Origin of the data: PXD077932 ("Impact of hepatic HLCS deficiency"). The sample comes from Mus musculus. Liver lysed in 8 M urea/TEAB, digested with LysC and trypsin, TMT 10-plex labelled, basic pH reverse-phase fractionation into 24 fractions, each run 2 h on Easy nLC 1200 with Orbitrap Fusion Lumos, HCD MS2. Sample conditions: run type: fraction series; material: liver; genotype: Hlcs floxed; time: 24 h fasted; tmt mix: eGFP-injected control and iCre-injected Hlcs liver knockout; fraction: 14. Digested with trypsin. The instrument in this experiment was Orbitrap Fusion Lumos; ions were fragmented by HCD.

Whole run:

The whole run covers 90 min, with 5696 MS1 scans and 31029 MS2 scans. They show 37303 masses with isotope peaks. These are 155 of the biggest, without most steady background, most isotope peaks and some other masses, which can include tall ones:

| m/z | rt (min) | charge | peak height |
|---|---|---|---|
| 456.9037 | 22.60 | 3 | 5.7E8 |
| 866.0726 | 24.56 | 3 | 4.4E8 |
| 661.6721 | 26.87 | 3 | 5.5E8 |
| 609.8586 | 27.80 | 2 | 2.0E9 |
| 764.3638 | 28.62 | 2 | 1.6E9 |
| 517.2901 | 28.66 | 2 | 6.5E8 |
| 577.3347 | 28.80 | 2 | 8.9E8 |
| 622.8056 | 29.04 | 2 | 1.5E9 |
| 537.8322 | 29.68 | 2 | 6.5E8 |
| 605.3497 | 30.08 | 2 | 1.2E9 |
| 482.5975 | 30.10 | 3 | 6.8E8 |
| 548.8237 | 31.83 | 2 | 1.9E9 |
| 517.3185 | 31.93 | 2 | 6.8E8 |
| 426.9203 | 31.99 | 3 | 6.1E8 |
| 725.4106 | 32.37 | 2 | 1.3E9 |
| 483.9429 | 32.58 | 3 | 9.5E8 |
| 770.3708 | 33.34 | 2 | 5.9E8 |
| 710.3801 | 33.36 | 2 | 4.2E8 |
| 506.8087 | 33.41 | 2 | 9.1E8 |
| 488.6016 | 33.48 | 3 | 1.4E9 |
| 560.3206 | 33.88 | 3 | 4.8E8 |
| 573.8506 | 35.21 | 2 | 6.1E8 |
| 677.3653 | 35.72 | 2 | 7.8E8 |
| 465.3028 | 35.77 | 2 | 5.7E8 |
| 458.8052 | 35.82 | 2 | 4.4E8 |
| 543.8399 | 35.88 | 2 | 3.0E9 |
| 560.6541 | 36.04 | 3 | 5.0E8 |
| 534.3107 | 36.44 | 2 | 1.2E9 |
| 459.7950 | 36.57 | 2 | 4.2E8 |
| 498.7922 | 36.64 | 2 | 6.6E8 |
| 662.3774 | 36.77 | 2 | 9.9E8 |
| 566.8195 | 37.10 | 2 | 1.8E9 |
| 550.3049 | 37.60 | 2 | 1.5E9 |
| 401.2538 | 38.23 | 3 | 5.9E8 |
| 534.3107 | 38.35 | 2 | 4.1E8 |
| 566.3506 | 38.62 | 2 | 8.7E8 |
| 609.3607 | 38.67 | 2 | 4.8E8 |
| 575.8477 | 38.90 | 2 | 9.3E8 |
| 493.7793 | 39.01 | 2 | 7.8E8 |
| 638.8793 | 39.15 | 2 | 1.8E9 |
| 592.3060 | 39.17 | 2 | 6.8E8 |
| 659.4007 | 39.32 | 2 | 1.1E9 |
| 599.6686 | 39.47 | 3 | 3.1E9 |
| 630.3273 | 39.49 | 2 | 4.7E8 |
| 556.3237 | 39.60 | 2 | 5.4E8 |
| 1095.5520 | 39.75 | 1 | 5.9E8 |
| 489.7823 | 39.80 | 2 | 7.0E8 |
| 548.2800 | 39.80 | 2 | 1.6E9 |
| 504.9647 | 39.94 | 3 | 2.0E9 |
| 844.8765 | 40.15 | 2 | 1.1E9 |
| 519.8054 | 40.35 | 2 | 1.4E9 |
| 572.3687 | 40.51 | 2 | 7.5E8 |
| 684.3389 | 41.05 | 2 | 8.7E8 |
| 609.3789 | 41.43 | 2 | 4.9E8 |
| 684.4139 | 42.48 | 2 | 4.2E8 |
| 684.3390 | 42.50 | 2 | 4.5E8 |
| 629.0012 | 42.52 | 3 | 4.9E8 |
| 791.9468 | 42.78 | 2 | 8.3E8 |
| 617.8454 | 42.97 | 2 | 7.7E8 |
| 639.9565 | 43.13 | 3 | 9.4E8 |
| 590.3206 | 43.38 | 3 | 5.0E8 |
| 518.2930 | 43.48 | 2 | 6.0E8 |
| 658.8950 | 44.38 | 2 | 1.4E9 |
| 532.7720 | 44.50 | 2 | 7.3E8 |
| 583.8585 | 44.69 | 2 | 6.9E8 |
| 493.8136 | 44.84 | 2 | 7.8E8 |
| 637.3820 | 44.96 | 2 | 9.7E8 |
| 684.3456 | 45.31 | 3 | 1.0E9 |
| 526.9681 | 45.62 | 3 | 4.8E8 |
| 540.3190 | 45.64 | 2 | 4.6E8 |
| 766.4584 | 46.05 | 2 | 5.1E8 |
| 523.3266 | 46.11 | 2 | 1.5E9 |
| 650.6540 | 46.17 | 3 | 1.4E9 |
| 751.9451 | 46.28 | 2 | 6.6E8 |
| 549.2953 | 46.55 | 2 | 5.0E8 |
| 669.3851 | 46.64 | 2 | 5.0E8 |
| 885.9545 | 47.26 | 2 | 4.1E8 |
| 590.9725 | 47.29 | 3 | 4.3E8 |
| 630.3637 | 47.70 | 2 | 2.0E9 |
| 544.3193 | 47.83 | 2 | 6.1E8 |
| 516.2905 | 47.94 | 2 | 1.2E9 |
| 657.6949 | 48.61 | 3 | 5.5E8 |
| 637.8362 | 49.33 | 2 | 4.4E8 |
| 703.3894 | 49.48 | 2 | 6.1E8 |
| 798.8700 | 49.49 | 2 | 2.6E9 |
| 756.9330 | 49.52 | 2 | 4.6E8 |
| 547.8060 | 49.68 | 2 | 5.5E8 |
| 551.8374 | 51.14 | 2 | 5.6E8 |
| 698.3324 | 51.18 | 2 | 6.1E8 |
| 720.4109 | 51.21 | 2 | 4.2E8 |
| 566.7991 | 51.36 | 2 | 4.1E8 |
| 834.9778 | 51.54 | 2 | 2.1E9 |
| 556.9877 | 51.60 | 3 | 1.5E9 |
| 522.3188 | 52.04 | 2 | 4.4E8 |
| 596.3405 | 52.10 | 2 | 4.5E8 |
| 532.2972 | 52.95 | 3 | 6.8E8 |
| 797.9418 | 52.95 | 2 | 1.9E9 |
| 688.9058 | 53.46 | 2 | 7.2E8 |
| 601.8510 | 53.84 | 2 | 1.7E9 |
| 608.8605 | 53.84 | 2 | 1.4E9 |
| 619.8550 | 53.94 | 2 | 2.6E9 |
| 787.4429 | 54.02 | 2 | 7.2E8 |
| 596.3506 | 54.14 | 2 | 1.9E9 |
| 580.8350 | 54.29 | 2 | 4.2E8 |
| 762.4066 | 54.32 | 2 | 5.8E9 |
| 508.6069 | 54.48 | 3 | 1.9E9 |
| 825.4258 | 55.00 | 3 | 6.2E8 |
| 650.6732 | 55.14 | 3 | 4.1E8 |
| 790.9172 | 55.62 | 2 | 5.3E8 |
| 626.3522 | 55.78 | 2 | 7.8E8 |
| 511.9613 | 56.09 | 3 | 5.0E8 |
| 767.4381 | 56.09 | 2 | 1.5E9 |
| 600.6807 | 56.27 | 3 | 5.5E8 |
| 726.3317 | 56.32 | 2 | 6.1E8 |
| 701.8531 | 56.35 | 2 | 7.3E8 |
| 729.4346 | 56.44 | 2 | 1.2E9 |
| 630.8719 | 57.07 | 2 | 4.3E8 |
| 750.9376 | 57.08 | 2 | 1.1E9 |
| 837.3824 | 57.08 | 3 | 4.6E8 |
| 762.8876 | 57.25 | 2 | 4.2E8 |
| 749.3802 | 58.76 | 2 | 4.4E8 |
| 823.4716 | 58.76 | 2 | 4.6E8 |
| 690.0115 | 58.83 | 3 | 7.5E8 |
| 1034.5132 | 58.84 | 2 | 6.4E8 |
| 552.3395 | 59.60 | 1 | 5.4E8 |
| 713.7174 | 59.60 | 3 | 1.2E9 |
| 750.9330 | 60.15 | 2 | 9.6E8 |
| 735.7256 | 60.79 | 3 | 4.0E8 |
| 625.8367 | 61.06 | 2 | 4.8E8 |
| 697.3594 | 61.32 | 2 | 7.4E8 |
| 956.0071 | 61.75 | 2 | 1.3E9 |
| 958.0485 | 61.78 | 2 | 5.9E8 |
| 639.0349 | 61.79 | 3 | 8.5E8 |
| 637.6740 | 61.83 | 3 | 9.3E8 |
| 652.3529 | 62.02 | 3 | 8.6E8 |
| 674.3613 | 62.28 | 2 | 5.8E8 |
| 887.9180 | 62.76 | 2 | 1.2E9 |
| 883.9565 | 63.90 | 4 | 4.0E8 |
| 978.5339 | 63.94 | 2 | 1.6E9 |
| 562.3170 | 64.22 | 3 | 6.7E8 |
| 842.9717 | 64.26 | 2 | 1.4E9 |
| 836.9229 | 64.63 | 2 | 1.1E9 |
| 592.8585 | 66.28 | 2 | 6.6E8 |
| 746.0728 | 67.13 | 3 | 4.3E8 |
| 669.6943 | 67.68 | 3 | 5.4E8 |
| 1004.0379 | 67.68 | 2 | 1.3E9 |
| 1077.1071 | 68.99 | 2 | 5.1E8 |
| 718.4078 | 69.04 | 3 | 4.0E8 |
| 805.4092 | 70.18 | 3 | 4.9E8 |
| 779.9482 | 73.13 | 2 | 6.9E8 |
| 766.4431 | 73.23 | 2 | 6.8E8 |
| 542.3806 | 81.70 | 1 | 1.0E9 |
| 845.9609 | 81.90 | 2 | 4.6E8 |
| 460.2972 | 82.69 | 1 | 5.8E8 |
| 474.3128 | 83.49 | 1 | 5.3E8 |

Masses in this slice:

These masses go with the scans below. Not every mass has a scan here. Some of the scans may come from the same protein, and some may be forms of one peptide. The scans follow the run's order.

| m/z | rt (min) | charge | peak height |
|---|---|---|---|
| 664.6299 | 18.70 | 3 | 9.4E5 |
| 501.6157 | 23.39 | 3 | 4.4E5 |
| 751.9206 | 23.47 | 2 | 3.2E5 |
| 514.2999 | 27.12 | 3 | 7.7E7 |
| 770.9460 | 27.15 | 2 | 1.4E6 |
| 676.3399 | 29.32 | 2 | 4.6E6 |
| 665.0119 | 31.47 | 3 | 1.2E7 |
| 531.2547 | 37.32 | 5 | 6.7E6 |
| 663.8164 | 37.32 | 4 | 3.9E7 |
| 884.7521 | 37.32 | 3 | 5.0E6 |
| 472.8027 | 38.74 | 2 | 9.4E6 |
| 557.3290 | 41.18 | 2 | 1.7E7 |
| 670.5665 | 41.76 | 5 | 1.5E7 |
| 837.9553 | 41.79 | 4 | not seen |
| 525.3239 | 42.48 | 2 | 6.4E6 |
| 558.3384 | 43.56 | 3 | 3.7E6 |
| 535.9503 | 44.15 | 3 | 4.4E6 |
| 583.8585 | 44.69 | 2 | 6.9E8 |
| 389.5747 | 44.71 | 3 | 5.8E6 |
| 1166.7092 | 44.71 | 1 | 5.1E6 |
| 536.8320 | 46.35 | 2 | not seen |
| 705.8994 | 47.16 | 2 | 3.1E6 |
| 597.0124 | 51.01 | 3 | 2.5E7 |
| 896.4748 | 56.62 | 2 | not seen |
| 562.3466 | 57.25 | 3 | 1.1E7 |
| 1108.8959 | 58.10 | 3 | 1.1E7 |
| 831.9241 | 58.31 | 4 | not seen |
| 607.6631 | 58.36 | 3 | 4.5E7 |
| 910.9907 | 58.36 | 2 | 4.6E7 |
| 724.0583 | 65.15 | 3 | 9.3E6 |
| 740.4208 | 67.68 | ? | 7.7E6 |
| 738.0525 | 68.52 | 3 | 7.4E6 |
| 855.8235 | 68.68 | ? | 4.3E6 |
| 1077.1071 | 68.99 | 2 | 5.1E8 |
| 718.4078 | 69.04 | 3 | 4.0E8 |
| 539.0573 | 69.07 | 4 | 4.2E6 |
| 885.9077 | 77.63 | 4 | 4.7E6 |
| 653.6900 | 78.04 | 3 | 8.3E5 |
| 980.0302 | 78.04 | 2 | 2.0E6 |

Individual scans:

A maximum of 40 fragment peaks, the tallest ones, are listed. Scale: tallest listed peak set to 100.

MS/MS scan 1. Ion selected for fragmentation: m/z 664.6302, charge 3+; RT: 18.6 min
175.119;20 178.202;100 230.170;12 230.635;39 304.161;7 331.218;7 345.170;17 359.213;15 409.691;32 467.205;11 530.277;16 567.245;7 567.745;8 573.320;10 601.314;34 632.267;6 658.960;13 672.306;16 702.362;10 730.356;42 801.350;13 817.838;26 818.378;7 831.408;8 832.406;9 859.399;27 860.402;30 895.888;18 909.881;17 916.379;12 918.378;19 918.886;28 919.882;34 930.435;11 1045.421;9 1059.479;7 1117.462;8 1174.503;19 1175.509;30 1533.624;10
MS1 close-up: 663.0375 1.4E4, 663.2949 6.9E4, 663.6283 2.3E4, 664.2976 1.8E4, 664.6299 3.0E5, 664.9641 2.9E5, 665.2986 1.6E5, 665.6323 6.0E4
Peak identities: y1+ (175.119); y2+ (304.161); y3++ (230.635); y6++ (345.170); y7+ (818.378); y7++ (409.691); y8++ (467.205); y10++ (567.245); b1+ (359.213); b4+ (530.277); b5+ (601.314); b6+ (730.356); b7+ (859.399); b8+ (930.435); b9+ (1059.479); b10+ (1174.503); y6-NH3+ (672.306); y7-NH3+ (801.350); y8-NH3+ (916.379); y9-NH3+ (1045.421); a1+ (331.218); a5+ (573.320); a6+ (702.362); a7+ (831.408); intact tag (230.170); y10++ 13C (567.745); b7+ 13C (860.402)
Top hit: (+229.16)-EGGGAEEAEDEGGDRER
Assignment confidence: confident, 99%
Protein: A-kinase anchoring protein 17A (Akap17a, A0AAA9WW07)

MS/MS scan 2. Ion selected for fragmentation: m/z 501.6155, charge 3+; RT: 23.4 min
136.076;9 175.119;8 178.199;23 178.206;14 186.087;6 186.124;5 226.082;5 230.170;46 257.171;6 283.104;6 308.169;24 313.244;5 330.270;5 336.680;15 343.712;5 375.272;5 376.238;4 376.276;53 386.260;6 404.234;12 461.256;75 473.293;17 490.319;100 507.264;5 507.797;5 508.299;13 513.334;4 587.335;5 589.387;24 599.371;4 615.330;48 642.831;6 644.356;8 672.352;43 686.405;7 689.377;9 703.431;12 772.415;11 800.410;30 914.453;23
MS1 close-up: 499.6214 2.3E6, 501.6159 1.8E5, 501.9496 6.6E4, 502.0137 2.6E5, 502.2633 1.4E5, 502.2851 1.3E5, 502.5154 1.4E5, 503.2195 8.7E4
Peak identities: y1+ (376.276); y2+ (490.319); y3+ (589.387); y4+ (703.431); b2+ (404.234); b3+ (461.256); b5+ (615.330); b6+ (672.352); b7+ (800.410); b8+ (914.453); y2-NH3+ (473.293); y4-NH3+ (686.405); a2+ (376.238); a5+ (587.335); a6+ (644.356); a7+ (772.415); internal GQ (186.087); intact tag (230.170)
Top hit: (+229.16)-SSGPGGQNVNK(+229.16)
Assignment confidence: confident, 99%
Protein: Large ribosomal subunit protein mL62 (Mrpl58, Q8R035)

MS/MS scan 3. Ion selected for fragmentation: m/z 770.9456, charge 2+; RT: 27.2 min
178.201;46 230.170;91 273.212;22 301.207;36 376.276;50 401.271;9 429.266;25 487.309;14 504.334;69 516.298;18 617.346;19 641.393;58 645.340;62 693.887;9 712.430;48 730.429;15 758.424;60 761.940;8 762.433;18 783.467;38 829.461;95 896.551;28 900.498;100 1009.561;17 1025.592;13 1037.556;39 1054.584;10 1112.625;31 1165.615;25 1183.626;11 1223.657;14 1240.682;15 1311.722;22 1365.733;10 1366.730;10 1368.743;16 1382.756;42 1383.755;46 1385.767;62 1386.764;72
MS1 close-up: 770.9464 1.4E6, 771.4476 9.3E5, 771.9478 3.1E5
Peak identities: y1+ (376.276); y2+ (504.334); y3+ (641.393); y4+ (712.430); y5+ (783.467); y6+ (896.551); y7+ (1025.592); y8+ (1112.625); y9+ (1240.682); b1+ (301.207); b2+ (429.266); b3+ (516.298); b4+ (645.340); b5+ (758.424); b6+ (829.461); b7+ (900.498); b8+ (1037.556); b9+ (1165.615); y2-NH3+ (487.309); y9-NH3+ (1223.657); a1+ (273.212); a2+ (401.271); a4+ (617.346); a5+ (730.429); a8+ (1009.561); precursor-H2O++ (761.940); precursor-NH3++ (762.433); intact tag (230.170)
Top hit: (+229.16)-AQSELAAHQK(+229.16)
Assignment confidence: confident, 99%
Protein: Proteasome subunit alpha type-1 (Psma1, Q9R1P4)

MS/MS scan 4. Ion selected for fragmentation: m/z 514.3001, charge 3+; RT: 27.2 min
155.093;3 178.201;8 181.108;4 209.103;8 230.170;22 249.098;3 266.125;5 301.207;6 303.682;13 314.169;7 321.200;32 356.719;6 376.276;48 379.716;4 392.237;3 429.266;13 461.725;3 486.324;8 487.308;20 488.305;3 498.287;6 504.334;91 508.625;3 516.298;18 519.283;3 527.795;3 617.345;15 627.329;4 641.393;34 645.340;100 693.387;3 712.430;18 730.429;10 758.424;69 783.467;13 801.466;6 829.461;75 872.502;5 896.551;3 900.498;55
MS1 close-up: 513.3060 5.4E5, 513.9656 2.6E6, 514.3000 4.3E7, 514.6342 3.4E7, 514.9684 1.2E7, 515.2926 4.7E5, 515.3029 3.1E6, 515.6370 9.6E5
Same neutral mass as scan 3, in a different charge state and at about the same time. Shared peaks include scan 3's b6+, b7+, y1+, y2+, y3+, y4+, y5+ and y6+.
Peak identities: y1+ (376.276); y2+ (504.334); y3+ (641.393); y3++ (321.200); y4+ (712.430); y4++ (356.719); y5+ (783.467); y5++ (392.237); y6+ (896.551); b1+ (301.207); b2+ (429.266); b3+ (516.298); b4+ (645.340); b5+ (758.424); b6+ (829.461); b7+ (900.498); b8++ (519.283); y2-H2O+ (486.324); y2-NH3+ (487.308); b3-H2O+ (498.287); b4-H2O+ (627.329); a3+ (488.305); a4+ (617.345); a5+ (730.429); a6+ (801.466); a7+ (872.502); precursor-NH3+++ (508.625); internal AH-CO (181.108); internal AH (209.103); internal HQ (266.125); internal ELA (314.169); intact tag (230.170)
Top hit: (+229.16)-AQSELAAHQK(+229.16)
Assignment confidence: confident, 99%
Protein: Proteasome subunit alpha type-1 (Psma1, Q9R1P4)

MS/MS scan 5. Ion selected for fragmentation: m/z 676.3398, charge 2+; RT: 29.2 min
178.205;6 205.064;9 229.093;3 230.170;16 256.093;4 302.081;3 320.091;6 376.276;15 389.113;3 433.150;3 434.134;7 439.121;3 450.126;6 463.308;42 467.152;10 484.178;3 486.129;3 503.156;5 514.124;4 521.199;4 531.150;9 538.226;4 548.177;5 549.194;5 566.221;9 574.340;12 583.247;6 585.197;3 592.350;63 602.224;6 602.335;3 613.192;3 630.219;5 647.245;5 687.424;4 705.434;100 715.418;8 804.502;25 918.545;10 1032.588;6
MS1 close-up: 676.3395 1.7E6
Peak identities: y1+ (376.276); y2+ (463.308); y3+ (592.350); y4+ (705.434); y5+ (804.502); y6+ (918.545); y7+ (1032.588); b2+ (205.064); b3+ (320.091); b4+ (434.134); b5+ (548.177); b6+ (647.245); y3-H2O+ (574.340); y4-H2O+ (687.424); b3-CH4SO+ (256.093); b3-H2O+ (302.081); b5-CH4SO+ (484.178); b5-NH3+ (531.150); b6-CH4SO+ (583.247); b6-NH3+ (630.219); internal NN (229.093); intact tag (230.170)
Top hit: M(+15.99)GDNNVIESK(+229.16)
Assignment confidence: confident, 99%
Protein: Dynactin subunit 6 (Dctn6, Q9WUB4)

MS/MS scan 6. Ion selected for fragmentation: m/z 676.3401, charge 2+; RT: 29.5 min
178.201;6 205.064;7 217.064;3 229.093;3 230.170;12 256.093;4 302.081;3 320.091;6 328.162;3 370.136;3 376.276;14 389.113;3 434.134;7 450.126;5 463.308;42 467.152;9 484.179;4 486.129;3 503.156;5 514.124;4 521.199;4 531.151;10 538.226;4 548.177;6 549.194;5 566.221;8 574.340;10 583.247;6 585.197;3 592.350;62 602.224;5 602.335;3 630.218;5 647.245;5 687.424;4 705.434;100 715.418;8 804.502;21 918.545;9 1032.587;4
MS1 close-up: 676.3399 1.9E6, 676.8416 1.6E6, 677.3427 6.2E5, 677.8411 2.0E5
Same precursor as scan 5 and at about the same time. Recurring here: scan 5's b6+, y1+, y2+, y3+, y4+, y5+, y6+ and y7+.
Peak identities: y1+ (376.276); y2+ (463.308); y3+ (592.350); y4+ (705.434); y5+ (804.502); y6+ (918.545); y7+ (1032.587); b2+ (205.064); b3+ (320.091); b4+ (434.134); b5+ (548.177); b6+ (647.245); y3-H2O+ (574.340); y4-H2O+ (687.424); b3-CH4SO+ (256.093); b3-H2O+ (302.081); b4-CH4SO+ (370.136); b5-CH4SO+ (484.179); b5-NH3+ (531.151); b6-CH4SO+ (583.247); b6-NH3+ (630.218); internal NN (229.093); internal NNV (328.162); intact tag (230.170)
Top hit: M(+15.99)GDNNVIESK(+229.16)
Assignment confidence: confident, 99%
Protein: Dynactin subunit 6 (Dctn6, Q9WUB4)

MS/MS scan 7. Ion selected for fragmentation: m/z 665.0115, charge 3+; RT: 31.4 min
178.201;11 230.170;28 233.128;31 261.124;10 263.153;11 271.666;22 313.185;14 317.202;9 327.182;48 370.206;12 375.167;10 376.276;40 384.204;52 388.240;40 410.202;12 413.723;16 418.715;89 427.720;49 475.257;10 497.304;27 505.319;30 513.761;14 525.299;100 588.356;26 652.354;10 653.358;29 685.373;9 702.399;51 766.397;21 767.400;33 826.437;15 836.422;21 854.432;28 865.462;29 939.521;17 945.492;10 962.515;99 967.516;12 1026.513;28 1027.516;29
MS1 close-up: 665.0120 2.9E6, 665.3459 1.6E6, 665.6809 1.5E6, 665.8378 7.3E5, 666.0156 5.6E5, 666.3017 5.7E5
Peak identities: y1+ (376.276); y2+ (505.319); y3+ (652.354); y4+ (766.397); y6+ (1026.513); y6++ (513.761); b1+ (317.202); b2+ (388.240); b3+ (525.299); b3++ (263.153); b4+ (653.358); b4++ (327.182); b5+ (767.400); b5++ (384.204); b6+ (854.432); b6++ (427.720); b7+ (967.516); y3-CH4SO+ (588.356); y4-CH4SO+ (702.399); y5-CH4SO+ (865.462); y6-CH4SO+ (962.515); b6-H2O+ (836.422); b6-H2O++ (418.715); b7-H2O++ (475.257); a3+ (497.304); a6+ (826.437); a7+ (939.521); internal PY-CO (233.128); internal PY (261.124); internal PYN (375.167); intact tag (230.170); y6+ 13C (1027.516)
Top hit: (+229.16)-SAHQNSLPYNM(+15.99)EK(+229.16)
Assignment confidence: confident, 99%
Protein: Transport and Golgi organization protein 1 homolog (Mia3, Q8BI84)

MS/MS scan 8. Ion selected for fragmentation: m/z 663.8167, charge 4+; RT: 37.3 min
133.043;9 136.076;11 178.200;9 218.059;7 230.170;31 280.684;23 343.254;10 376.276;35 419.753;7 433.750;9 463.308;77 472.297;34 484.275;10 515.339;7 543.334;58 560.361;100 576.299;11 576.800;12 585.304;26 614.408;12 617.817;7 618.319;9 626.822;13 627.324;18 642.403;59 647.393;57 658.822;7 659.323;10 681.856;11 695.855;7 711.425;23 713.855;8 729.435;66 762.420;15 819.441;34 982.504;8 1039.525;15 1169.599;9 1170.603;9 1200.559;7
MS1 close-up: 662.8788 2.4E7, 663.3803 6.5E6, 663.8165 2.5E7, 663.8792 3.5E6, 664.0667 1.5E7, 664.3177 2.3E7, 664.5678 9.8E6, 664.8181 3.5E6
Peak identities: y1+ (376.276); y2+ (463.308); y3+ (560.361); y3++ (280.684); y4+ (647.393); y5+ (762.420); y6+ (819.441); y7+ (982.504); y8+ (1039.525); b1+ (343.254); b2+ (472.297); b3+ (543.334); b4+ (642.403); b5+ (729.435); b6++ (433.750); b7++ (484.275); b9+ (1169.599); b9++ (585.304); b10++ (658.822); b5-H2O+ (711.425); b9-H2O++ (576.299); a3+ (515.339); a4+ (614.408); internal C(+57.02)G (218.059); imm. C(cam) (133.043); imm. Y (136.076); intact tag (230.170); b9-H2O++ 13C (576.800); b10++ 13C (659.323); b9+ 13C (1170.603)
Top hit: (+229.16)-LEAVSHTSDM(+15.99)HC(+57.02)GYGDSPSK(+229.16)
Assignment confidence: confident, 99%
Protein: Adenylyl cyclase-associated protein 1 (Cap1, P40124)

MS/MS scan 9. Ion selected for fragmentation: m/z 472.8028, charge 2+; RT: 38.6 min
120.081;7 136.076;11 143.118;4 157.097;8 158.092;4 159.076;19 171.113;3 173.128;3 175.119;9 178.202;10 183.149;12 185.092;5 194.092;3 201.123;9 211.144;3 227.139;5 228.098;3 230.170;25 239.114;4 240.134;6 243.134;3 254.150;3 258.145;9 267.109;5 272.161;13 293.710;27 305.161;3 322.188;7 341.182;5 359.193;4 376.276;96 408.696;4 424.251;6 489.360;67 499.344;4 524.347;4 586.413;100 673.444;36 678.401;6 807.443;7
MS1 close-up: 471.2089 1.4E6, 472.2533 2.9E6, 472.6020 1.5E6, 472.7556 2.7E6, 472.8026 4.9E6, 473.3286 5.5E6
Peak identities: y1+ (376.276); y2+ (489.360); y3+ (586.413); y4+ (673.444); b2+ (159.076); b3+ (272.161); b4+ (359.193); b3-H2O+ (254.150); b4-H2O+ (341.182); internal GL-CO (143.118); internal SP-CO (157.097); internal GL (171.113); internal LS-CO (173.128); internal PL-CO (183.149); internal SP (185.092); internal LS (201.123); internal PL (211.144); internal GLS-H2O (240.134); internal GLS (258.145); intact tag (230.170)
Top hit: TGLSPLK(+229.16)
Assignment confidence: fairly confident, 95%
Protein: CDGSH iron-sulfur domain-containing protein 3, mitochondrial (Cisd3, B1AR13) (or a close relative)

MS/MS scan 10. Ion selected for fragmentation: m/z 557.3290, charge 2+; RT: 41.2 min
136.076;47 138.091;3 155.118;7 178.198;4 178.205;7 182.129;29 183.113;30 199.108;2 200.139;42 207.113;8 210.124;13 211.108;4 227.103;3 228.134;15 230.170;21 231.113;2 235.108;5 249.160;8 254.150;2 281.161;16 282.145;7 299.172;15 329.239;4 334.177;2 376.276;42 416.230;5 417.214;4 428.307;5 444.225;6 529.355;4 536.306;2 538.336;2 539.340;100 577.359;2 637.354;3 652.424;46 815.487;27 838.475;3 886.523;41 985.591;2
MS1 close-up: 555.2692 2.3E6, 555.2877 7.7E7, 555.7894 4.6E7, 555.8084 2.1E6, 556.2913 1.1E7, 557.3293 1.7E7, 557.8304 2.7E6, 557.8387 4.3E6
Peak identities: y1+ (376.276); y2+ (539.340); y3+ (652.424); y4+ (815.487); y5+ (886.523); y6+ (985.591); b2+ (228.134); b3+ (299.172); b2-H2O+ (210.124); b2-NH3+ (211.108); b3-H2O+ (281.161); b3-NH3+ (282.145); b4-H2O+ (444.225); a2+ (200.139); internal AY-CO (207.113); internal AY (235.108); internal VAY (334.177); imm. Y (136.076); intact tag (230.170)
Top hit: QVAYIYK(+229.16)
Assignment confidence: confident, 99%
Protein: Adenylyl cyclase-associated protein 1 (Cap1, P40124)

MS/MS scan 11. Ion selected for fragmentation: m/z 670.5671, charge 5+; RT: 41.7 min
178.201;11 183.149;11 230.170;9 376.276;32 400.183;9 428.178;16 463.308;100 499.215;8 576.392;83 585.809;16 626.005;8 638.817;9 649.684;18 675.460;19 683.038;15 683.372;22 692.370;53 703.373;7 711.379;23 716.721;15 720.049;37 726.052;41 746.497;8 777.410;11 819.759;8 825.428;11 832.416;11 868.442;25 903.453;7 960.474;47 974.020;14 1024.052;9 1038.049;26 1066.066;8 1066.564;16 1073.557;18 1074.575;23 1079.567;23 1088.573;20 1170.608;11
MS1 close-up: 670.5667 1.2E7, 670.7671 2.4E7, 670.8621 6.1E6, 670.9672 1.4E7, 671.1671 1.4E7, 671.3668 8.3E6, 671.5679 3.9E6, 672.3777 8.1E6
Peak identities: y1+ (376.276); y2+ (463.308); y3+ (576.392); y4+ (675.460); y5+ (746.497); b15+++ (626.005); b16++ (974.020); b16+++ (649.684); b17++ (1038.049); b17+++ (692.370); b18++ (1088.573); b18+++ (726.052); b20+++ (777.410); b22+++ (825.428); b23+++ (868.442); b18-H2O++ (1079.567); internal PGSGE (428.178); internal PGSGEA (499.215); intact tag (230.170)
Top hit: (+229.16)-AQRPSQVHGLRDETAAQTPGSGEAVLSK(+229.16)
Assignment confidence: fairly confident, 90%
Protein: Transport and Golgi organization protein 1 homolog (Mia3, Q8BI84)

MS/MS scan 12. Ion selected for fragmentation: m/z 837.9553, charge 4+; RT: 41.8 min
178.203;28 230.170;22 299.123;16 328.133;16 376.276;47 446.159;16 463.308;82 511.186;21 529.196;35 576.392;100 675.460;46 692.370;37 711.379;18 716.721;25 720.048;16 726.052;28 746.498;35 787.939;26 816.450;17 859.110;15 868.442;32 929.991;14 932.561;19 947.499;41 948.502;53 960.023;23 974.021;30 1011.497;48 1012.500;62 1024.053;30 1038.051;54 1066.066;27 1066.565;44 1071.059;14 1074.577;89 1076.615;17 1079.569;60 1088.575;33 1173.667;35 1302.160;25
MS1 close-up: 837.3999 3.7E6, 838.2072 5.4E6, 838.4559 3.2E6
Same neutral mass as scan 11, in a different charge state and at about the same time. The peaks in common include that scan's b18++, b18+++, b23+++, y1+, y2+, y3+, y4+ and y5+.
Peak identities: y1+ (376.276); y2+ (463.308); y3+ (576.392); y4+ (675.460); y5+ (746.498); y7+ (932.561); y9+ (1076.615); y10+ (1173.667); b12++ (787.939); b16++ (974.021); b17++ (1038.051); b17+++ (692.370); b18++ (1088.575); b18+++ (726.052); b23++ (1302.160); b23+++ (868.442); b15-NH3++ (929.991); b18-H2O++ (1079.569); intact tag (230.170)
Top hit: (+229.16)-AQRPSQVHGLRDETAAQTPGSGEAVLSK(+229.16)
Assignment confidence: fairly confident, 90%
Protein: Transport and Golgi organization protein 1 homolog (Mia3, Q8BI84)

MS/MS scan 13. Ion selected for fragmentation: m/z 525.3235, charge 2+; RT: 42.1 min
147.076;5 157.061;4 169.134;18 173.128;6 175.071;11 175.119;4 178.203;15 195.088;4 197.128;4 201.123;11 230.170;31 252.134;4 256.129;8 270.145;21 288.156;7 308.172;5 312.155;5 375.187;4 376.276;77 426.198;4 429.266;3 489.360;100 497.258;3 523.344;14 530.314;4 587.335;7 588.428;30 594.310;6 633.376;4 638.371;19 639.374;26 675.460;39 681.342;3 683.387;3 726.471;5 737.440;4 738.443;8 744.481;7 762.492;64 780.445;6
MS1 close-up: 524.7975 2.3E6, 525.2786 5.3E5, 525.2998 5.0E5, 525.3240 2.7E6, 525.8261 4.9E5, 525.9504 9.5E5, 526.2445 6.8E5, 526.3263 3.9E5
Peak identities: y1+ (376.276); y2+ (489.360); y3+ (588.428); y4+ (675.460); y5+ (762.492); b2+ (175.071); b3+ (288.156); b4+ (375.187); y5-H2O+ (744.481); b2-H2O+ (157.061); b3-H2O+ (270.145); a2+ (147.076); internal SI-CO (173.128); internal SI (201.123); intact tag (230.170)
Top hit: SSISSVLK(+229.16)
Assignment confidence: confident, 99%
Protein: RNA-binding protein FXR2 (Fxr2, Q9WVR4) (or a close relative)

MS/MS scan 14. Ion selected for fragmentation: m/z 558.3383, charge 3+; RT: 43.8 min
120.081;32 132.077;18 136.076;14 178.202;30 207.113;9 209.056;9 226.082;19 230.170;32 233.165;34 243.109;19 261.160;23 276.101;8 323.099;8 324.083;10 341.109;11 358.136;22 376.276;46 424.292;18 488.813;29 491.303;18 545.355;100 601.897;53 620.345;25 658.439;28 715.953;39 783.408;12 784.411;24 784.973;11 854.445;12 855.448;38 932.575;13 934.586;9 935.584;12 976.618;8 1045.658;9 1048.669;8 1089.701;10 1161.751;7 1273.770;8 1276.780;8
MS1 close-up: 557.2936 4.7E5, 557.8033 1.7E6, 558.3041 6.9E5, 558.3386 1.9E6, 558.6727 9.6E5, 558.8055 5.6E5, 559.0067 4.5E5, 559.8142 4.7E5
Peak identities: y1+ (376.276); y3++ (424.292); y4+ (976.618); y4++ (488.813); y5+ (1089.701); y5++ (545.355); y6++ (601.897); y7++ (658.439); y8++ (715.953); b2+ (243.109); b3+ (358.136); b2-NH3+ (226.082); b3-NH3+ (341.109); intact tag (230.170)
Top hit: NQDLILENK(+229.16)K(+229.16)
Assignment confidence: confident, 99%
Protein: Transport and Golgi organization protein 1 homolog (Mia3, Q8BI84)

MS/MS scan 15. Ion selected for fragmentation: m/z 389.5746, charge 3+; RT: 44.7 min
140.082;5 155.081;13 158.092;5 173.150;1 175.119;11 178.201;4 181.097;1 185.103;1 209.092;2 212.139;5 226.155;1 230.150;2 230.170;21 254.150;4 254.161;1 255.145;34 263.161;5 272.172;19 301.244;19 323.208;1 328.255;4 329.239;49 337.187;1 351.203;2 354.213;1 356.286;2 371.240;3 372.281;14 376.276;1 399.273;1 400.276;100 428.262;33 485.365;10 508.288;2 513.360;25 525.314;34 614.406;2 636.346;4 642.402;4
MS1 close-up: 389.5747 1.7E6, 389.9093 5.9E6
Peak identities: y1+ (175.119); y2+ (272.172); y3+ (371.240); y4+ (428.262); y5+ (525.314); y5++ (263.161); b1+ (329.239); b2+ (400.276); b3+ (513.360); b4+ (642.402); y1-NH3+ (158.092); y2-H2O+ (254.161); y2-NH3+ (255.145); y3-NH3+ (354.213); y5-NH3+ (508.288); y6-H2O+ (636.346); a1+ (301.244); a2+ (372.281); a3+ (485.365); a4+ (614.406); internal PG (155.081); internal PGV (254.150); internal PGVP (351.203); intact tag (230.170)
Top hit: (+229.16)-VAIEPGVPR
Assignment confidence: confident, 99%
Protein: Sorbitol dehydrogenase (Sord, Q64442)

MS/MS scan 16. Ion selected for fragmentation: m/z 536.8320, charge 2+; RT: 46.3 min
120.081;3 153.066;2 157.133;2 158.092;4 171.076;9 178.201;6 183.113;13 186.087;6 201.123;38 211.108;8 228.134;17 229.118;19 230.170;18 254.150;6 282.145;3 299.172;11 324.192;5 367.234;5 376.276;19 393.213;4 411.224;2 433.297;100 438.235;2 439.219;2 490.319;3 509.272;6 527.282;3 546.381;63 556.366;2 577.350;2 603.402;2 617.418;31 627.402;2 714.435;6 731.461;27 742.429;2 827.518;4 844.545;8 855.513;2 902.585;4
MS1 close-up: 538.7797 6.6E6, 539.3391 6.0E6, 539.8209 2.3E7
Peak identities: y1+ (376.276); y2+ (433.297); y3+ (546.381); y4+ (617.418); y5+ (731.461); y6+ (844.545); b2+ (229.118); b5+ (527.282); y5-NH3+ (714.435); y6-NH3+ (827.518); b2-H2O+ (211.108); b3-H2O+ (324.192); b4-H2O+ (438.235); b4-NH3+ (439.219); b5-H2O+ (509.272); a2+ (201.123); internal NA-CO (158.092); internal NA (186.087); internal LN (228.134); internal LNA (299.172); intact tag (230.170)
Top hit: EVLNALGK(+229.16)
Assignment confidence: confident, 99%
Protein: Amine oxidase [flavin-containing] A (Maoa, Q64133)

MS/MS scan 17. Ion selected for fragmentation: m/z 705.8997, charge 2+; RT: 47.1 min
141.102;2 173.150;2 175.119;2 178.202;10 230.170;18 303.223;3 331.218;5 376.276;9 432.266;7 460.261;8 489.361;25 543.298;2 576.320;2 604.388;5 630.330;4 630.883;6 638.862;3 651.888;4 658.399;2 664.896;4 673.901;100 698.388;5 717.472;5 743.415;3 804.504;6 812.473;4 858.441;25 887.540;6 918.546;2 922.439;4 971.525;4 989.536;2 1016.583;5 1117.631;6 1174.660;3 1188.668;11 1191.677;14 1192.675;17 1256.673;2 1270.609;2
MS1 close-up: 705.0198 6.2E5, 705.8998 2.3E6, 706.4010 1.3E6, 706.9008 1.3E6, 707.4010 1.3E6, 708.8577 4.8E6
Peak identities: y1+ (376.276); y2+ (489.361); y3+ (604.388); y4+ (717.472); y5+ (804.504); b1+ (331.218); b2+ (460.261); b6+ (922.439); y6-CH4SO+ (887.540); y7-CH4SO+ (1016.583); b3-CH4SO+ (543.298); b4-CH4SO+ (630.330); b5-CH4SO+ (743.415); b6-CH4SO+ (858.441); b7-CH4SO+ (971.525); a1+ (303.223); a2+ (432.266); precursor-CH4SO++ (673.901); intact tag (230.170)
Top hit: (+229.16)-TEM(+15.99)SLDLK(+229.16)
Assignment confidence: confident, 99%
Protein: Transport and Golgi organization protein 1 homolog (Mia3, Q8BI84)

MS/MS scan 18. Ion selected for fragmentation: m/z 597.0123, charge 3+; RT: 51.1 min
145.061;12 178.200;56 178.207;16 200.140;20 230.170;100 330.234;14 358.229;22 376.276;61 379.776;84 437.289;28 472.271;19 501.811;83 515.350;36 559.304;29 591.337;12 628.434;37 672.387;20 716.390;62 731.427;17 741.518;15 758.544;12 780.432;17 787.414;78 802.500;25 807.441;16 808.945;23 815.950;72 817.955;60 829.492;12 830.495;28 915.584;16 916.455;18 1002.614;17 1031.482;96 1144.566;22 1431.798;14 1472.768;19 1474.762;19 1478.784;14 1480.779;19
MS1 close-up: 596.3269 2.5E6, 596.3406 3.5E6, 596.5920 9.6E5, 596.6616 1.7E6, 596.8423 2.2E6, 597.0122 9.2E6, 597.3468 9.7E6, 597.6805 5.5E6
Peak identities: y1+ (376.276); y4+ (758.544); y4++ (379.776); y5++ (437.289); y6+ (1002.614); y6++ (501.811); y10+ (1431.798); b1+ (358.229); b2+ (472.271); b3+ (559.304); b4+ (672.387); b5+ (787.414); b6+ (916.455); b7+ (1031.482); b8+ (1144.566); y2-NH3+ (515.350); y3-NH3+ (628.434); y4-NH3+ (741.518); a1+ (330.234); precursor-NH3+++ (591.337); intact tag (230.170)
Top hit: (+229.16)-QNSLDEDLIRK(+229.16)
Assignment confidence: confident, 99%
Protein: Ubiquitin-like modifier-activating enzyme 1 (Uba1, Q02053)

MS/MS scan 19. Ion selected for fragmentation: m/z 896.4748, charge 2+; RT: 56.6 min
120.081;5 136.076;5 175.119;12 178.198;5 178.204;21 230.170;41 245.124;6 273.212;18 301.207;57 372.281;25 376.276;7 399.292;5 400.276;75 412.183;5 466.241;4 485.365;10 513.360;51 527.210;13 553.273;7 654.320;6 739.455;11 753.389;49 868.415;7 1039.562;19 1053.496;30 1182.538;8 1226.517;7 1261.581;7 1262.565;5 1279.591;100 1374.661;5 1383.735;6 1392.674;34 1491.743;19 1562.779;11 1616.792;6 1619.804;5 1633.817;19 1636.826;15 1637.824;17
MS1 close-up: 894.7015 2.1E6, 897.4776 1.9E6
Peak identities: y1+ (175.119); y4+ (466.241); y5+ (553.273); y6+ (654.320); y7+ (753.389); y8+ (868.415); y10+ (1053.496); y11+ (1182.538); y12+ (1279.591); y13+ (1392.674); y14+ (1491.743); b1+ (301.207); b2+ (400.276); b3+ (513.360); b5+ (739.455); b8+ (1039.562); b12+ (1383.735); y2-NH3+ (245.124); y12-H2O+ (1261.581); y12-NH3+ (1262.565); y13-H2O+ (1374.661); a1+ (273.212); a2+ (372.281); a3+ (485.365); internal PEGQ (412.183); internal PEGQD (527.210); imm. F (120.081); intact tag (230.170)
Top hit: (+229.16)-AVLPEGQDVTSGFSR
Assignment confidence: confident, 99%
Protein: tRNA (guanine(37)-N(1))-methyltransferase (Trmt5, Q9D0C4)

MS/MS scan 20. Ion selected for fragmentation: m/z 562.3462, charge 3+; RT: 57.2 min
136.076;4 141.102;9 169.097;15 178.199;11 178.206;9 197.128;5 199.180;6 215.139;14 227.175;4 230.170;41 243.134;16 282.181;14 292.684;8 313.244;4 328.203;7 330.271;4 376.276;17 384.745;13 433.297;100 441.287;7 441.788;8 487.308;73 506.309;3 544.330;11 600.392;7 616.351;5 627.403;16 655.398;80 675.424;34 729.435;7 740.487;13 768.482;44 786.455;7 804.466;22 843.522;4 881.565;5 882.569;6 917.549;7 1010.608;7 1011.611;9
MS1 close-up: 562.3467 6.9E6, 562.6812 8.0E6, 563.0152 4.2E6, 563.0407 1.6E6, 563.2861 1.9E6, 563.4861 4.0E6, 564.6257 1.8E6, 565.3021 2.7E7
Peak identities: y1+ (376.276); y2+ (433.297); y4+ (675.424); y5+ (804.466); y6+ (917.549); b2+ (487.308); b3++ (292.684); b4+ (655.398); b4++ (328.203); b5+ (768.482); b5++ (384.745); b6+ (881.565); b6++ (441.287); b7+ (1010.608); y3-H2O+ (544.330); y5-H2O+ (786.455); a1+ (330.271); a4+ (627.403); a5+ (740.487); internal PA-CO (141.102); internal PA (169.097); internal LL-CO (199.180); internal LE-CO (215.139); internal LL (227.175); internal LE (243.134); internal PAL (282.181); intact tag (230.170); b6++ 13C (441.788); b6+ 13C (882.569)
Top hit: K(+229.16)EPALLELEGK(+229.16)
Assignment confidence: fairly confident, 90%
Also possible: (+229.16)-KEPALLELEGK(+229.16) - doubtful, 5%
Positional isomers that this scan does not fully resolve.
Protein: Adenylyl cyclase-associated protein 1 (Cap1, P40124)

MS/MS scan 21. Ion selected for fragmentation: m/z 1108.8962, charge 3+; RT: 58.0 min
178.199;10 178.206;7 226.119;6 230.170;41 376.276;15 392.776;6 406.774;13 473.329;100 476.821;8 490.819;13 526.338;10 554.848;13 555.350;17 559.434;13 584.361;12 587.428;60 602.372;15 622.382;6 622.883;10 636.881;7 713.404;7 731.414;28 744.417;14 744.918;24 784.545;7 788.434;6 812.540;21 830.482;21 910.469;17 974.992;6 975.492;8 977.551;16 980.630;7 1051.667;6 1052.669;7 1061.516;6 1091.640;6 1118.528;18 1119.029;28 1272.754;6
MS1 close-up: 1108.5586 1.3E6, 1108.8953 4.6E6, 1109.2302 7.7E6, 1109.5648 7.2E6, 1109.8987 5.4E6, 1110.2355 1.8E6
Peak identities: y1+ (376.276); y2+ (473.329); y3+ (602.372); y4+ (731.414); y5+ (830.482); y6+ (977.551); b1+ (587.428); b3+ (812.540); b3++ (406.774); b5+ (980.630); b5++ (490.819); b6+ (1051.667); b6++ (526.338); b7++ (554.848); b10++ (744.417); y3-H2O+ (584.361); y4-H2O+ (713.404); a1+ (559.434); a3+ (784.545); internal PQ (226.119); intact tag (230.170); b7++ 13C (555.350); b10++ 13C (744.918); b6+ 13C (1052.669)
Top hit: (+229.16)-K(+229.16)PQPAAGYTDSEDEGDDLFVEEPK(+229.16)
Assignment confidence: confident, 99%
Protein: Transport and Golgi organization protein 1 homolog (Mia3, Q8BI84)

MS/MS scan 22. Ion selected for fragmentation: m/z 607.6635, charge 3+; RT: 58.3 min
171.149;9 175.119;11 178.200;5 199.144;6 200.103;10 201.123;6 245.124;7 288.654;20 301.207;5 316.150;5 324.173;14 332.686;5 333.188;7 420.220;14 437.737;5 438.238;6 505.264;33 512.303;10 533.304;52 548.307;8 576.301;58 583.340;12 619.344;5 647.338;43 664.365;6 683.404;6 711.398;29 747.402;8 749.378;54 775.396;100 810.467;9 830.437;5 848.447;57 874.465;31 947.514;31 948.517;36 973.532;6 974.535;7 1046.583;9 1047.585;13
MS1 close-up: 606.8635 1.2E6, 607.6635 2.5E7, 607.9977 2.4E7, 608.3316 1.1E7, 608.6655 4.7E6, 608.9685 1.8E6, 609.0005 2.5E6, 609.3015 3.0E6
Peak identities: y1+ (175.119); y3+ (333.188); y4+ (420.220); y5+ (533.304); y7+ (749.378); y8+ (848.447); y9+ (947.514); y10+ (1046.583); b1+ (301.207); b3+ (505.264); b4+ (576.301); b5+ (647.338); b6+ (775.396); b7+ (874.465); b8+ (973.532); y2-NH3+ (245.124); y8-H2O+ (830.437); b4-CH4SO+ (512.303); b5-CH4SO+ (583.340); b6-CH4SO+ (711.398); b7-CH4SO+ (810.467); a4+ (548.307); a5+ (619.344); a6+ (747.402); internal VV-CO (171.149); internal VV (199.144); internal AQ (200.103); internal VT (201.123); internal VTD (316.150); y9+ 13C (948.517); b8+ 13C (974.535)
Top hit: (+229.16)-AM(+15.99)GAAQVVVTDLSASR
Assignment confidence: confident, 99%
Protein: Sorbitol dehydrogenase (Sord, Q64442)

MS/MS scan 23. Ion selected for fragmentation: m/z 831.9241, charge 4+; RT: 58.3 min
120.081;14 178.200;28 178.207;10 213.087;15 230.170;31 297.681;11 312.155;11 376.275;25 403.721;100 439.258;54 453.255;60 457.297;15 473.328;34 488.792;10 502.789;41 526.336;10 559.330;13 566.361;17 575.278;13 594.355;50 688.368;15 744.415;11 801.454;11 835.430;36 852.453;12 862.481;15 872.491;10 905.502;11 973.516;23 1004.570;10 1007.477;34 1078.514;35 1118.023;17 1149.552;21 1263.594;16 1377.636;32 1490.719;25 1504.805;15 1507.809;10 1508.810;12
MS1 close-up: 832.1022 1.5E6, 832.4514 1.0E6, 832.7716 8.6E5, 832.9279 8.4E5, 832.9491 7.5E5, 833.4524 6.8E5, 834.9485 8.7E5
The same neutral mass as scan 21, in a different charge state and at about the same time. Shared peaks include scan 21's b6++, b10++, y1+ and y2+.
Peak identities: y1+ (376.275); y2+ (473.328); b6++ (526.336); b10++ (744.415); b12++ (852.453); b17++ (1118.023); imm. F (120.081); intact tag (230.170)
Top hit: (+229.16)-K(+229.16)PQPAAGYTDSEDEGDDLFVEEPK(+229.16)
Assignment confidence: fairly confident, 90%
Protein: Transport and Golgi organization protein 1 homolog (Mia3, Q8BI84)

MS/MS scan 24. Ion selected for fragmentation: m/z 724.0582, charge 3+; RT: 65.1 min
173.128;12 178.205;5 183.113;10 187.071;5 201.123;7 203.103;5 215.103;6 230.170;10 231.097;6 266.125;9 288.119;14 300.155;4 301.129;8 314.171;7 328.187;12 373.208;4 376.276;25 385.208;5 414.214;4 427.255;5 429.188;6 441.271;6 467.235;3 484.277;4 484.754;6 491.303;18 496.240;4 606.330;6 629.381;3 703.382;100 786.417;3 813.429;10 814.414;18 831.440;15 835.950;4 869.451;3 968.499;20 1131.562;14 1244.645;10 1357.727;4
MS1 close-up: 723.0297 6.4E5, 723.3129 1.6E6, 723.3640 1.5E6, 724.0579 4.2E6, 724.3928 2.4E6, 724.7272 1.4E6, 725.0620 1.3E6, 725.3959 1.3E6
Peak identities: y1+ (376.276); y2+ (491.303); y3+ (606.330); y4+ (703.382); y5+ (831.440); y6+ (968.499); y6++ (484.754); y7+ (1131.562); y8+ (1244.645); y9+ (1357.727); y11++ (786.417); y12++ (835.950); b2+ (201.123); b8+ (813.429); y5-NH3+ (814.414); b2-H2O+ (183.113); a2+ (173.128); internal EG (187.071); internal TE-CO (203.103); internal VD (215.103); internal TE (231.097); internal HQ (266.125); internal TEG (288.119); internal EGL (300.155); internal YH (301.129); internal VDV (314.171); internal LVD (328.187); internal GLVD (385.208); internal LYH (414.214); internal LVDV (427.255); internal YHQ (429.188); internal DVIL (441.271); intact tag (230.170)
Top hit: VTEGLVDVILYHQPDDK(+229.16)
Assignment confidence: confident, 99%
Protein: Heterogeneous nuclear ribonucleoprotein Q (Hnrnpr, Q8VHM5)

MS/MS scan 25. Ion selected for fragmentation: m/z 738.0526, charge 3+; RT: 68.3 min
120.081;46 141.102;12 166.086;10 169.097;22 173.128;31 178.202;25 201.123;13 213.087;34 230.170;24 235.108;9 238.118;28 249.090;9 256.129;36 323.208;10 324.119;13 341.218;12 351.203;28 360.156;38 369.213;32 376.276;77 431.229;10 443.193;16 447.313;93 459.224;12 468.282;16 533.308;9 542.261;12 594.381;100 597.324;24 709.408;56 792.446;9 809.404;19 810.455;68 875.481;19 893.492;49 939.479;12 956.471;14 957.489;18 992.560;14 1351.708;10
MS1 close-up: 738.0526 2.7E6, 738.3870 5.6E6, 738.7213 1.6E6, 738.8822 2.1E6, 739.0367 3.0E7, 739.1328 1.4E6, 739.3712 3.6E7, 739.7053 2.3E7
Peak identities: y1+ (376.276); y2+ (447.313); y3+ (594.381); y4+ (709.408); y5+ (810.455); y6+ (957.489); b2+ (201.123); b4+ (369.213); y5-H2O+ (792.446); y6-CH4SO+ (893.492); y6-H2O+ (939.479); y7-CH4SO+ (992.560); y10-CH4SO+ (1351.708); b4-H2O+ (351.203); a2+ (173.128); a4+ (341.218); internal PA-CO (141.102); internal PA (169.097); internal PD (213.087); internal PAS-H2O (238.118); internal M(+15.99)T (249.090); internal PAS (256.129); internal PDF (360.156); internal PDFV (459.224); internal PASLV (468.282); internal PASLVE (597.324); imm. F (120.081); intact tag (230.170)
Top hit: SLPASLVEPDFVM(+15.99)TDFAK(+229.16)
Assignment confidence: fairly confident, 90%
Protein: Ubiquitin-like modifier-activating enzyme 1 (Uba1, Q02053)

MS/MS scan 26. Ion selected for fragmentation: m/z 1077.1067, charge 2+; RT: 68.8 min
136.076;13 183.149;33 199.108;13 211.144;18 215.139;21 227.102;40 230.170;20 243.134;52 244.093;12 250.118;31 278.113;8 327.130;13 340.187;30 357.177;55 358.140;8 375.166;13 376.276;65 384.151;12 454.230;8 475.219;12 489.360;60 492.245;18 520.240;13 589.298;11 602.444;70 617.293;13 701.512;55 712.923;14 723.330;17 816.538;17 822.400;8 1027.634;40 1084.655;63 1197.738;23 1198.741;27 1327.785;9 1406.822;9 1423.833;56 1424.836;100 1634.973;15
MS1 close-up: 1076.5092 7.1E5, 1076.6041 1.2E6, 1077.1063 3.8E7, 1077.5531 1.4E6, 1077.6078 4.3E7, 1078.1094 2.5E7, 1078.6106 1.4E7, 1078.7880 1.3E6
Peak identities: y1+ (376.276); y2+ (489.360); y3+ (602.444); y4+ (701.512); y5+ (816.538); y7+ (1027.634); y8+ (1084.655); y9+ (1197.738); y11+ (1423.833); b2+ (243.134); b3+ (357.177); b4+ (520.240); b5+ (617.293); a2+ (215.139); a4+ (492.245); a5+ (589.298); internal PI-CO (183.149); internal PE-CO (199.108); internal PI (211.144); internal PE (227.102); internal EN (244.093); internal NY-CO (250.118); internal NY (278.113); internal PND (327.130); internal IPE (340.187); internal NYP (375.166); internal GPND (384.151); imm. Y (136.076); intact tag (230.170); y9+ 13C (1198.741)
Top hit: LENYPIPELGPNDVLLK(+229.16)
Assignment confidence: confident, 99%
Protein: Sorbitol dehydrogenase (Sord, Q64442)

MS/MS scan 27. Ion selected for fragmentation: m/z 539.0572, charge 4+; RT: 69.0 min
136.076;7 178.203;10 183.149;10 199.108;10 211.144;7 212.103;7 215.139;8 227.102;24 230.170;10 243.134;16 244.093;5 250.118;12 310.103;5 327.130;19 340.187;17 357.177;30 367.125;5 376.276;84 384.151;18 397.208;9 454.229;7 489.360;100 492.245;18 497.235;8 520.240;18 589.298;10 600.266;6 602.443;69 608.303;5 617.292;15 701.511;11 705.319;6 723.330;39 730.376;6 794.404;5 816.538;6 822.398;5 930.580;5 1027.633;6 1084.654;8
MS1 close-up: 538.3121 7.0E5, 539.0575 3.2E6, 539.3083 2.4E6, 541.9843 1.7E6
Same neutral mass as scan 26, at another charge and at about the same time. Shared peaks include that scan's b5+, y1+, y2+, y3+, y4+, y5+, y7+ and y8+.
Peak identities: y1+ (376.276); y2+ (489.360); y3+ (602.443); y4+ (701.511); y5+ (816.538); y6+ (930.580); y7+ (1027.633); y8+ (1084.654); b2+ (243.134); b3+ (357.177); b4+ (520.240); b5+ (617.292); b6+ (730.376); b5-NH3+ (600.266); a2+ (215.139); a4+ (492.245); a5+ (589.298); internal PI-CO (183.149); internal PE-CO (199.108); internal PI (211.144); internal PN (212.103); internal PE (227.102); internal EN (244.093); internal PND (327.130); internal IPE (340.187); internal GPND (384.151); internal PELG (397.208); internal PELGPN (608.303); imm. Y (136.076); intact tag (230.170)
Top hit: LENYPIPELGPNDVLLK(+229.16)
Assignment confidence: confident, 99%
Protein: Sorbitol dehydrogenase (Sord, Q64442)

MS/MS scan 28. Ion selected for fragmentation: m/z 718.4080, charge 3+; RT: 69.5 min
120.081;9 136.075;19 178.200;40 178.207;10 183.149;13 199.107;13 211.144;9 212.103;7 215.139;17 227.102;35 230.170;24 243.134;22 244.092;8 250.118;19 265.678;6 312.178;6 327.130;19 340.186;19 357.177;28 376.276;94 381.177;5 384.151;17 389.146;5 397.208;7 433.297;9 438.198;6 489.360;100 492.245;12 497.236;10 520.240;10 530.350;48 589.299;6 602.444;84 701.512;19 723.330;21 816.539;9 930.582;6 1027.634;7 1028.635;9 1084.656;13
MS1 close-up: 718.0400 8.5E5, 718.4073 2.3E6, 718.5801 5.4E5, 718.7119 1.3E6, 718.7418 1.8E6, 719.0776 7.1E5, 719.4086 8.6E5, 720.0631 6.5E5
The same neutral mass as scan 27, in a different charge state and at about the same time. The peaks in common include scan 27's y1+, y2+, y3+, y4+, y5+, y6+, y7+ and y8+.
Peak identities: y1+ (376.276); y2+ (489.360); y3+ (602.444); y4+ (701.512); y5+ (816.539); y6+ (930.582); y7+ (1027.634); y8+ (1084.656); b2+ (243.134); b3+ (357.177); b4+ (520.240); a2+ (215.139); a4+ (492.245); internal PI-CO (183.149); internal PE-CO (199.107); internal PI (211.144); internal PN (212.103); internal PE (227.102); internal EN (244.092); internal PND (327.130); internal IPE (340.186); internal GPND (384.151); internal PELG (397.208); imm. Y (136.075); intact tag (230.170); y7+ 13C (1028.635)
Top hit: LENYPIPELGPNDVLLK(+229.16)
Assignment confidence: confident, 99%
Protein: Sorbitol dehydrogenase (Sord, Q64442)

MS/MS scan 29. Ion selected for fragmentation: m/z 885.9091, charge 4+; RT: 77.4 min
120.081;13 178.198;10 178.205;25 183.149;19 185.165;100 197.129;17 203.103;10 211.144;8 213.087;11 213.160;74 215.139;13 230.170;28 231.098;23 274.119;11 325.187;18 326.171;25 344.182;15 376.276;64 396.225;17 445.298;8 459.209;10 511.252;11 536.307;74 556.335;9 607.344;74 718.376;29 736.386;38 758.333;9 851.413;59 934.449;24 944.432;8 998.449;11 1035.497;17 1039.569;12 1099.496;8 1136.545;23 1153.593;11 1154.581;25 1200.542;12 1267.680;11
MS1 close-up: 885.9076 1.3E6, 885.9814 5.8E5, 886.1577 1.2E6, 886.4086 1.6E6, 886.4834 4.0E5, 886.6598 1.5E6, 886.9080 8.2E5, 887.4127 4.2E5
Peak identities: none
Top hit: unidentified

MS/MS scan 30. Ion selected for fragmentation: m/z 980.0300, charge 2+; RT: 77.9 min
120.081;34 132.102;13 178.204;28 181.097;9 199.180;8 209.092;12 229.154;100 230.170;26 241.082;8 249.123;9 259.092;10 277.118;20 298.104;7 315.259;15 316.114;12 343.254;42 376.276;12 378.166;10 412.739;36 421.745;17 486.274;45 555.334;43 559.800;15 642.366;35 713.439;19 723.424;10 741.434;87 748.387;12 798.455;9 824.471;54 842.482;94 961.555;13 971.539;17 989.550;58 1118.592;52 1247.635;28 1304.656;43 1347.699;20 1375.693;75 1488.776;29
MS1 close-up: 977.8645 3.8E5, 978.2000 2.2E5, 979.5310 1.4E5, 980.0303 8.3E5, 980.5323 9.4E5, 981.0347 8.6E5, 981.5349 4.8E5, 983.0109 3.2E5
Peak identities: y1+ (132.102); y2+ (229.154); b1+ (343.254); b3+ (555.334); b4+ (642.366); b5+ (741.434); b6+ (842.482); b7+ (989.550); b8+ (1118.592); b9+ (1247.635); b10+ (1304.656); b11+ (1375.693); b12+ (1488.776); b5-H2O+ (723.424); b6-H2O+ (824.471); b7-H2O+ (971.539); a1+ (315.259); a5+ (713.439); a7+ (961.555); a11+ (1347.699); internal EE-H2O (241.082); internal TF (249.123); internal EE (259.092); internal FE (277.118); internal EEG-H2O (298.104); internal EEG (316.114); internal TFE (378.166); imm. F (120.081); intact tag (230.170)
Top hit: (+229.16)-LPDSVTFEEGALIEPL
Assignment confidence: confident, 99%
Protein: Sorbitol dehydrogenase (Sord, Q64442)

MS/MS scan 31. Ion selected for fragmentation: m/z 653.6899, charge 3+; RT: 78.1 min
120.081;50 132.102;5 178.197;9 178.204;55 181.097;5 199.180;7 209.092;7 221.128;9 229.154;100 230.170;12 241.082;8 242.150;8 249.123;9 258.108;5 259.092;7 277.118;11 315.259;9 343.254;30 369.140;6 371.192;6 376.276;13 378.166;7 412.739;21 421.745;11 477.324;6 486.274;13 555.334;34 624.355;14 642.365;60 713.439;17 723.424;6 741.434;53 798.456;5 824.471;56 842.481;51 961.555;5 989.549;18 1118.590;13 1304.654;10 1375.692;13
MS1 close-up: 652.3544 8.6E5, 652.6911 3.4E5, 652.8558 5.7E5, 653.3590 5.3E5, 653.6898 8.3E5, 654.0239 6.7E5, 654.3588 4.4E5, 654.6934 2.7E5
The same neutral mass as scan 30, at another charge and at about the same time. Shared peaks include that scan's b5+, b6+, b7+, b8+, b10+, b11+, y1+ and y2+.
Peak identities: y1+ (132.102); y2+ (229.154); b1+ (343.254); b3+ (555.334); b4+ (642.365); b5+ (741.434); b6+ (842.481); b7+ (989.549); b8+ (1118.590); b10+ (1304.654); b11+ (1375.692); b4-H2O+ (624.355); b5-H2O+ (723.424); b6-H2O+ (824.471); a1+ (315.259); a5+ (713.439); a7+ (961.555); internal TF-CO (221.128); internal EE-H2O (241.082); internal GAL (242.150); internal TF (249.123); internal EGA (258.108); internal EE (259.092); internal FE (277.118); internal EGAL (371.192); internal TFE (378.166); imm. F (120.081); intact tag (230.170)
Top hit: (+229.16)-LPDSVTFEEGALIEPL
Assignment confidence: confident, 99%
Protein: Sorbitol dehydrogenase (Sord, Q64442)

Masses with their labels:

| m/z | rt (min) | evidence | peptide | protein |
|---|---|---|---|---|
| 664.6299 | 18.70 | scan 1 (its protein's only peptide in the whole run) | (+229.16)-EGGGAEEAEDEGGDRER | Akap17a (rests on one peptide) |
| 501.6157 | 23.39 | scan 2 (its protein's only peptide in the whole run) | (+229.16)-SSGPGGQNVNK(+229.16) | Mrpl58 (rests on one peptide) |
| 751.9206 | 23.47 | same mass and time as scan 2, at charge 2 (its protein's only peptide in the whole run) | (+229.16)-SSGPGGQNVNK(+229.16) | Mrpl58 (rests on one peptide) |
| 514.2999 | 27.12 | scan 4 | (+229.16)-AQSELAAHQK(+229.16) | Psma1 |
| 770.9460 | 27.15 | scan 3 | (+229.16)-AQSELAAHQK(+229.16) | Psma1 |
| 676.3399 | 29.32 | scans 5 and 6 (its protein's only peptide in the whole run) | M(+15.99)GDNNVIESK(+229.16) | Dctn6 (rests on one peptide) |
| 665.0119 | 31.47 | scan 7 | (+229.16)-SAHQNSLPYNM(+15.99)EK(+229.16) | Mia3 |
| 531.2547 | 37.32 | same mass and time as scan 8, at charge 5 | (+229.16)-LEAVSHTSDM(+15.99)HC(+57.02)GYGDSPSK(+229.16) | Cap1 |
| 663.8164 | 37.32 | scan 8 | (+229.16)-LEAVSHTSDM(+15.99)HC(+57.02)GYGDSPSK(+229.16) | Cap1 |
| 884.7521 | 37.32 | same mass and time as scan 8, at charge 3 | (+229.16)-LEAVSHTSDM(+15.99)HC(+57.02)GYGDSPSK(+229.16) | Cap1 |
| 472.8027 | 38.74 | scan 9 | TGLSPLK(+229.16) | Cisd3 (or a close relative) |
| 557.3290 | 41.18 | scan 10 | QVAYIYK(+229.16) | Cap1 |
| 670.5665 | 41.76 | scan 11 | (+229.16)-AQRPSQVHGLRDETAAQTPGSGEAVLSK(+229.16) | Mia3 |
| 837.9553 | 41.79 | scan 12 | (+229.16)-AQRPSQVHGLRDETAAQTPGSGEAVLSK(+229.16) | Mia3 |
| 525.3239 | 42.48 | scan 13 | SSISSVLK(+229.16) | Fxr2 (or a close relative) |
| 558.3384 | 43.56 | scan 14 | NQDLILENK(+229.16)K(+229.16) | Mia3 |
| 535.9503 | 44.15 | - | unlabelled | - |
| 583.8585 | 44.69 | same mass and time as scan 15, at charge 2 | (+229.16)-VAIEPGVPR | Sord |
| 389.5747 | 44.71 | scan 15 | (+229.16)-VAIEPGVPR | Sord |
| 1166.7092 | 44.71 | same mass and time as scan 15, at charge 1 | (+229.16)-VAIEPGVPR | Sord |
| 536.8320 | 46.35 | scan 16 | EVLNALGK(+229.16) | Maoa |
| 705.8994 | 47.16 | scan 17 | (+229.16)-TEM(+15.99)SLDLK(+229.16) | Mia3 |
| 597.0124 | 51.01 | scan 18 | (+229.16)-QNSLDEDLIRK(+229.16) | Uba1 |
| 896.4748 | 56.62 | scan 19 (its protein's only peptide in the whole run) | (+229.16)-AVLPEGQDVTSGFSR | Trmt5 (rests on one peptide) |
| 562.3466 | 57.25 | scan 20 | K(+229.16)EPALLELEGK(+229.16) (site uncertain) | Cap1 |
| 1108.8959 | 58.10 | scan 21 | (+229.16)-K(+229.16)PQPAAGYTDSEDEGDDLFVEEPK(+229.16) | Mia3 |
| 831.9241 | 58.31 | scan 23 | (+229.16)-K(+229.16)PQPAAGYTDSEDEGDDLFVEEPK(+229.16) | Mia3 |
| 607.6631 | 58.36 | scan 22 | (+229.16)-AM(+15.99)GAAQVVVTDLSASR | Sord |
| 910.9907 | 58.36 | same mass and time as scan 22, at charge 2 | (+229.16)-AM(+15.99)GAAQVVVTDLSASR | Sord |
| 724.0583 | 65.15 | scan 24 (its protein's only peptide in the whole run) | VTEGLVDVILYHQPDDK(+229.16) | Hnrnpr (rests on one peptide) |
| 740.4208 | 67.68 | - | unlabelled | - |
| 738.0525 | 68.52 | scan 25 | SLPASLVEPDFVM(+15.99)TDFAK(+229.16) | Uba1 |
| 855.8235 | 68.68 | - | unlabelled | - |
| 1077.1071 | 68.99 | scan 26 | LENYPIPELGPNDVLLK(+229.16) | Sord |
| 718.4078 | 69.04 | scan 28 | LENYPIPELGPNDVLLK(+229.16) | Sord |
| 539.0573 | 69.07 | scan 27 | LENYPIPELGPNDVLLK(+229.16) | Sord |
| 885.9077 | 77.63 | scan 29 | unlabelled | - |
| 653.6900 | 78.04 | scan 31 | (+229.16)-LPDSVTFEEGALIEPL | Sord |
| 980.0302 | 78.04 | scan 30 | (+229.16)-LPDSVTFEEGALIEPL | Sord |

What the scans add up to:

- Scans 7, 11, 12, 14, 17, 21 and 23: 5 peptides of Transport and Golgi organization protein 1 homolog (Mia3, Q8BI84). These scans cover residues 271-278, 411-434, 800-827, 942-954 and 1327-1336 of its 1930 residues.
- Scans 8, 10 and 20: 3 peptides of Adenylyl cyclase-associated protein 1 (Cap1, P40124). These scans cover residues 18-37, 316-326 and 348-354 of its 474 residues.
- Scans 15, 22, 26, 27, 28, 30 and 31: 4 peptides of Sorbitol dehydrogenase (Sord, Q64442). These scans cover residues 22-38, 92-100, 143-158 and 194-209 of its 357 residues.
- Scans 18 and 25: 2 peptides of Ubiquitin-like modifier-activating enzyme 1 (Uba1, Q02053). These scans cover residues 305-322 and 375-385 of its 1058 residues.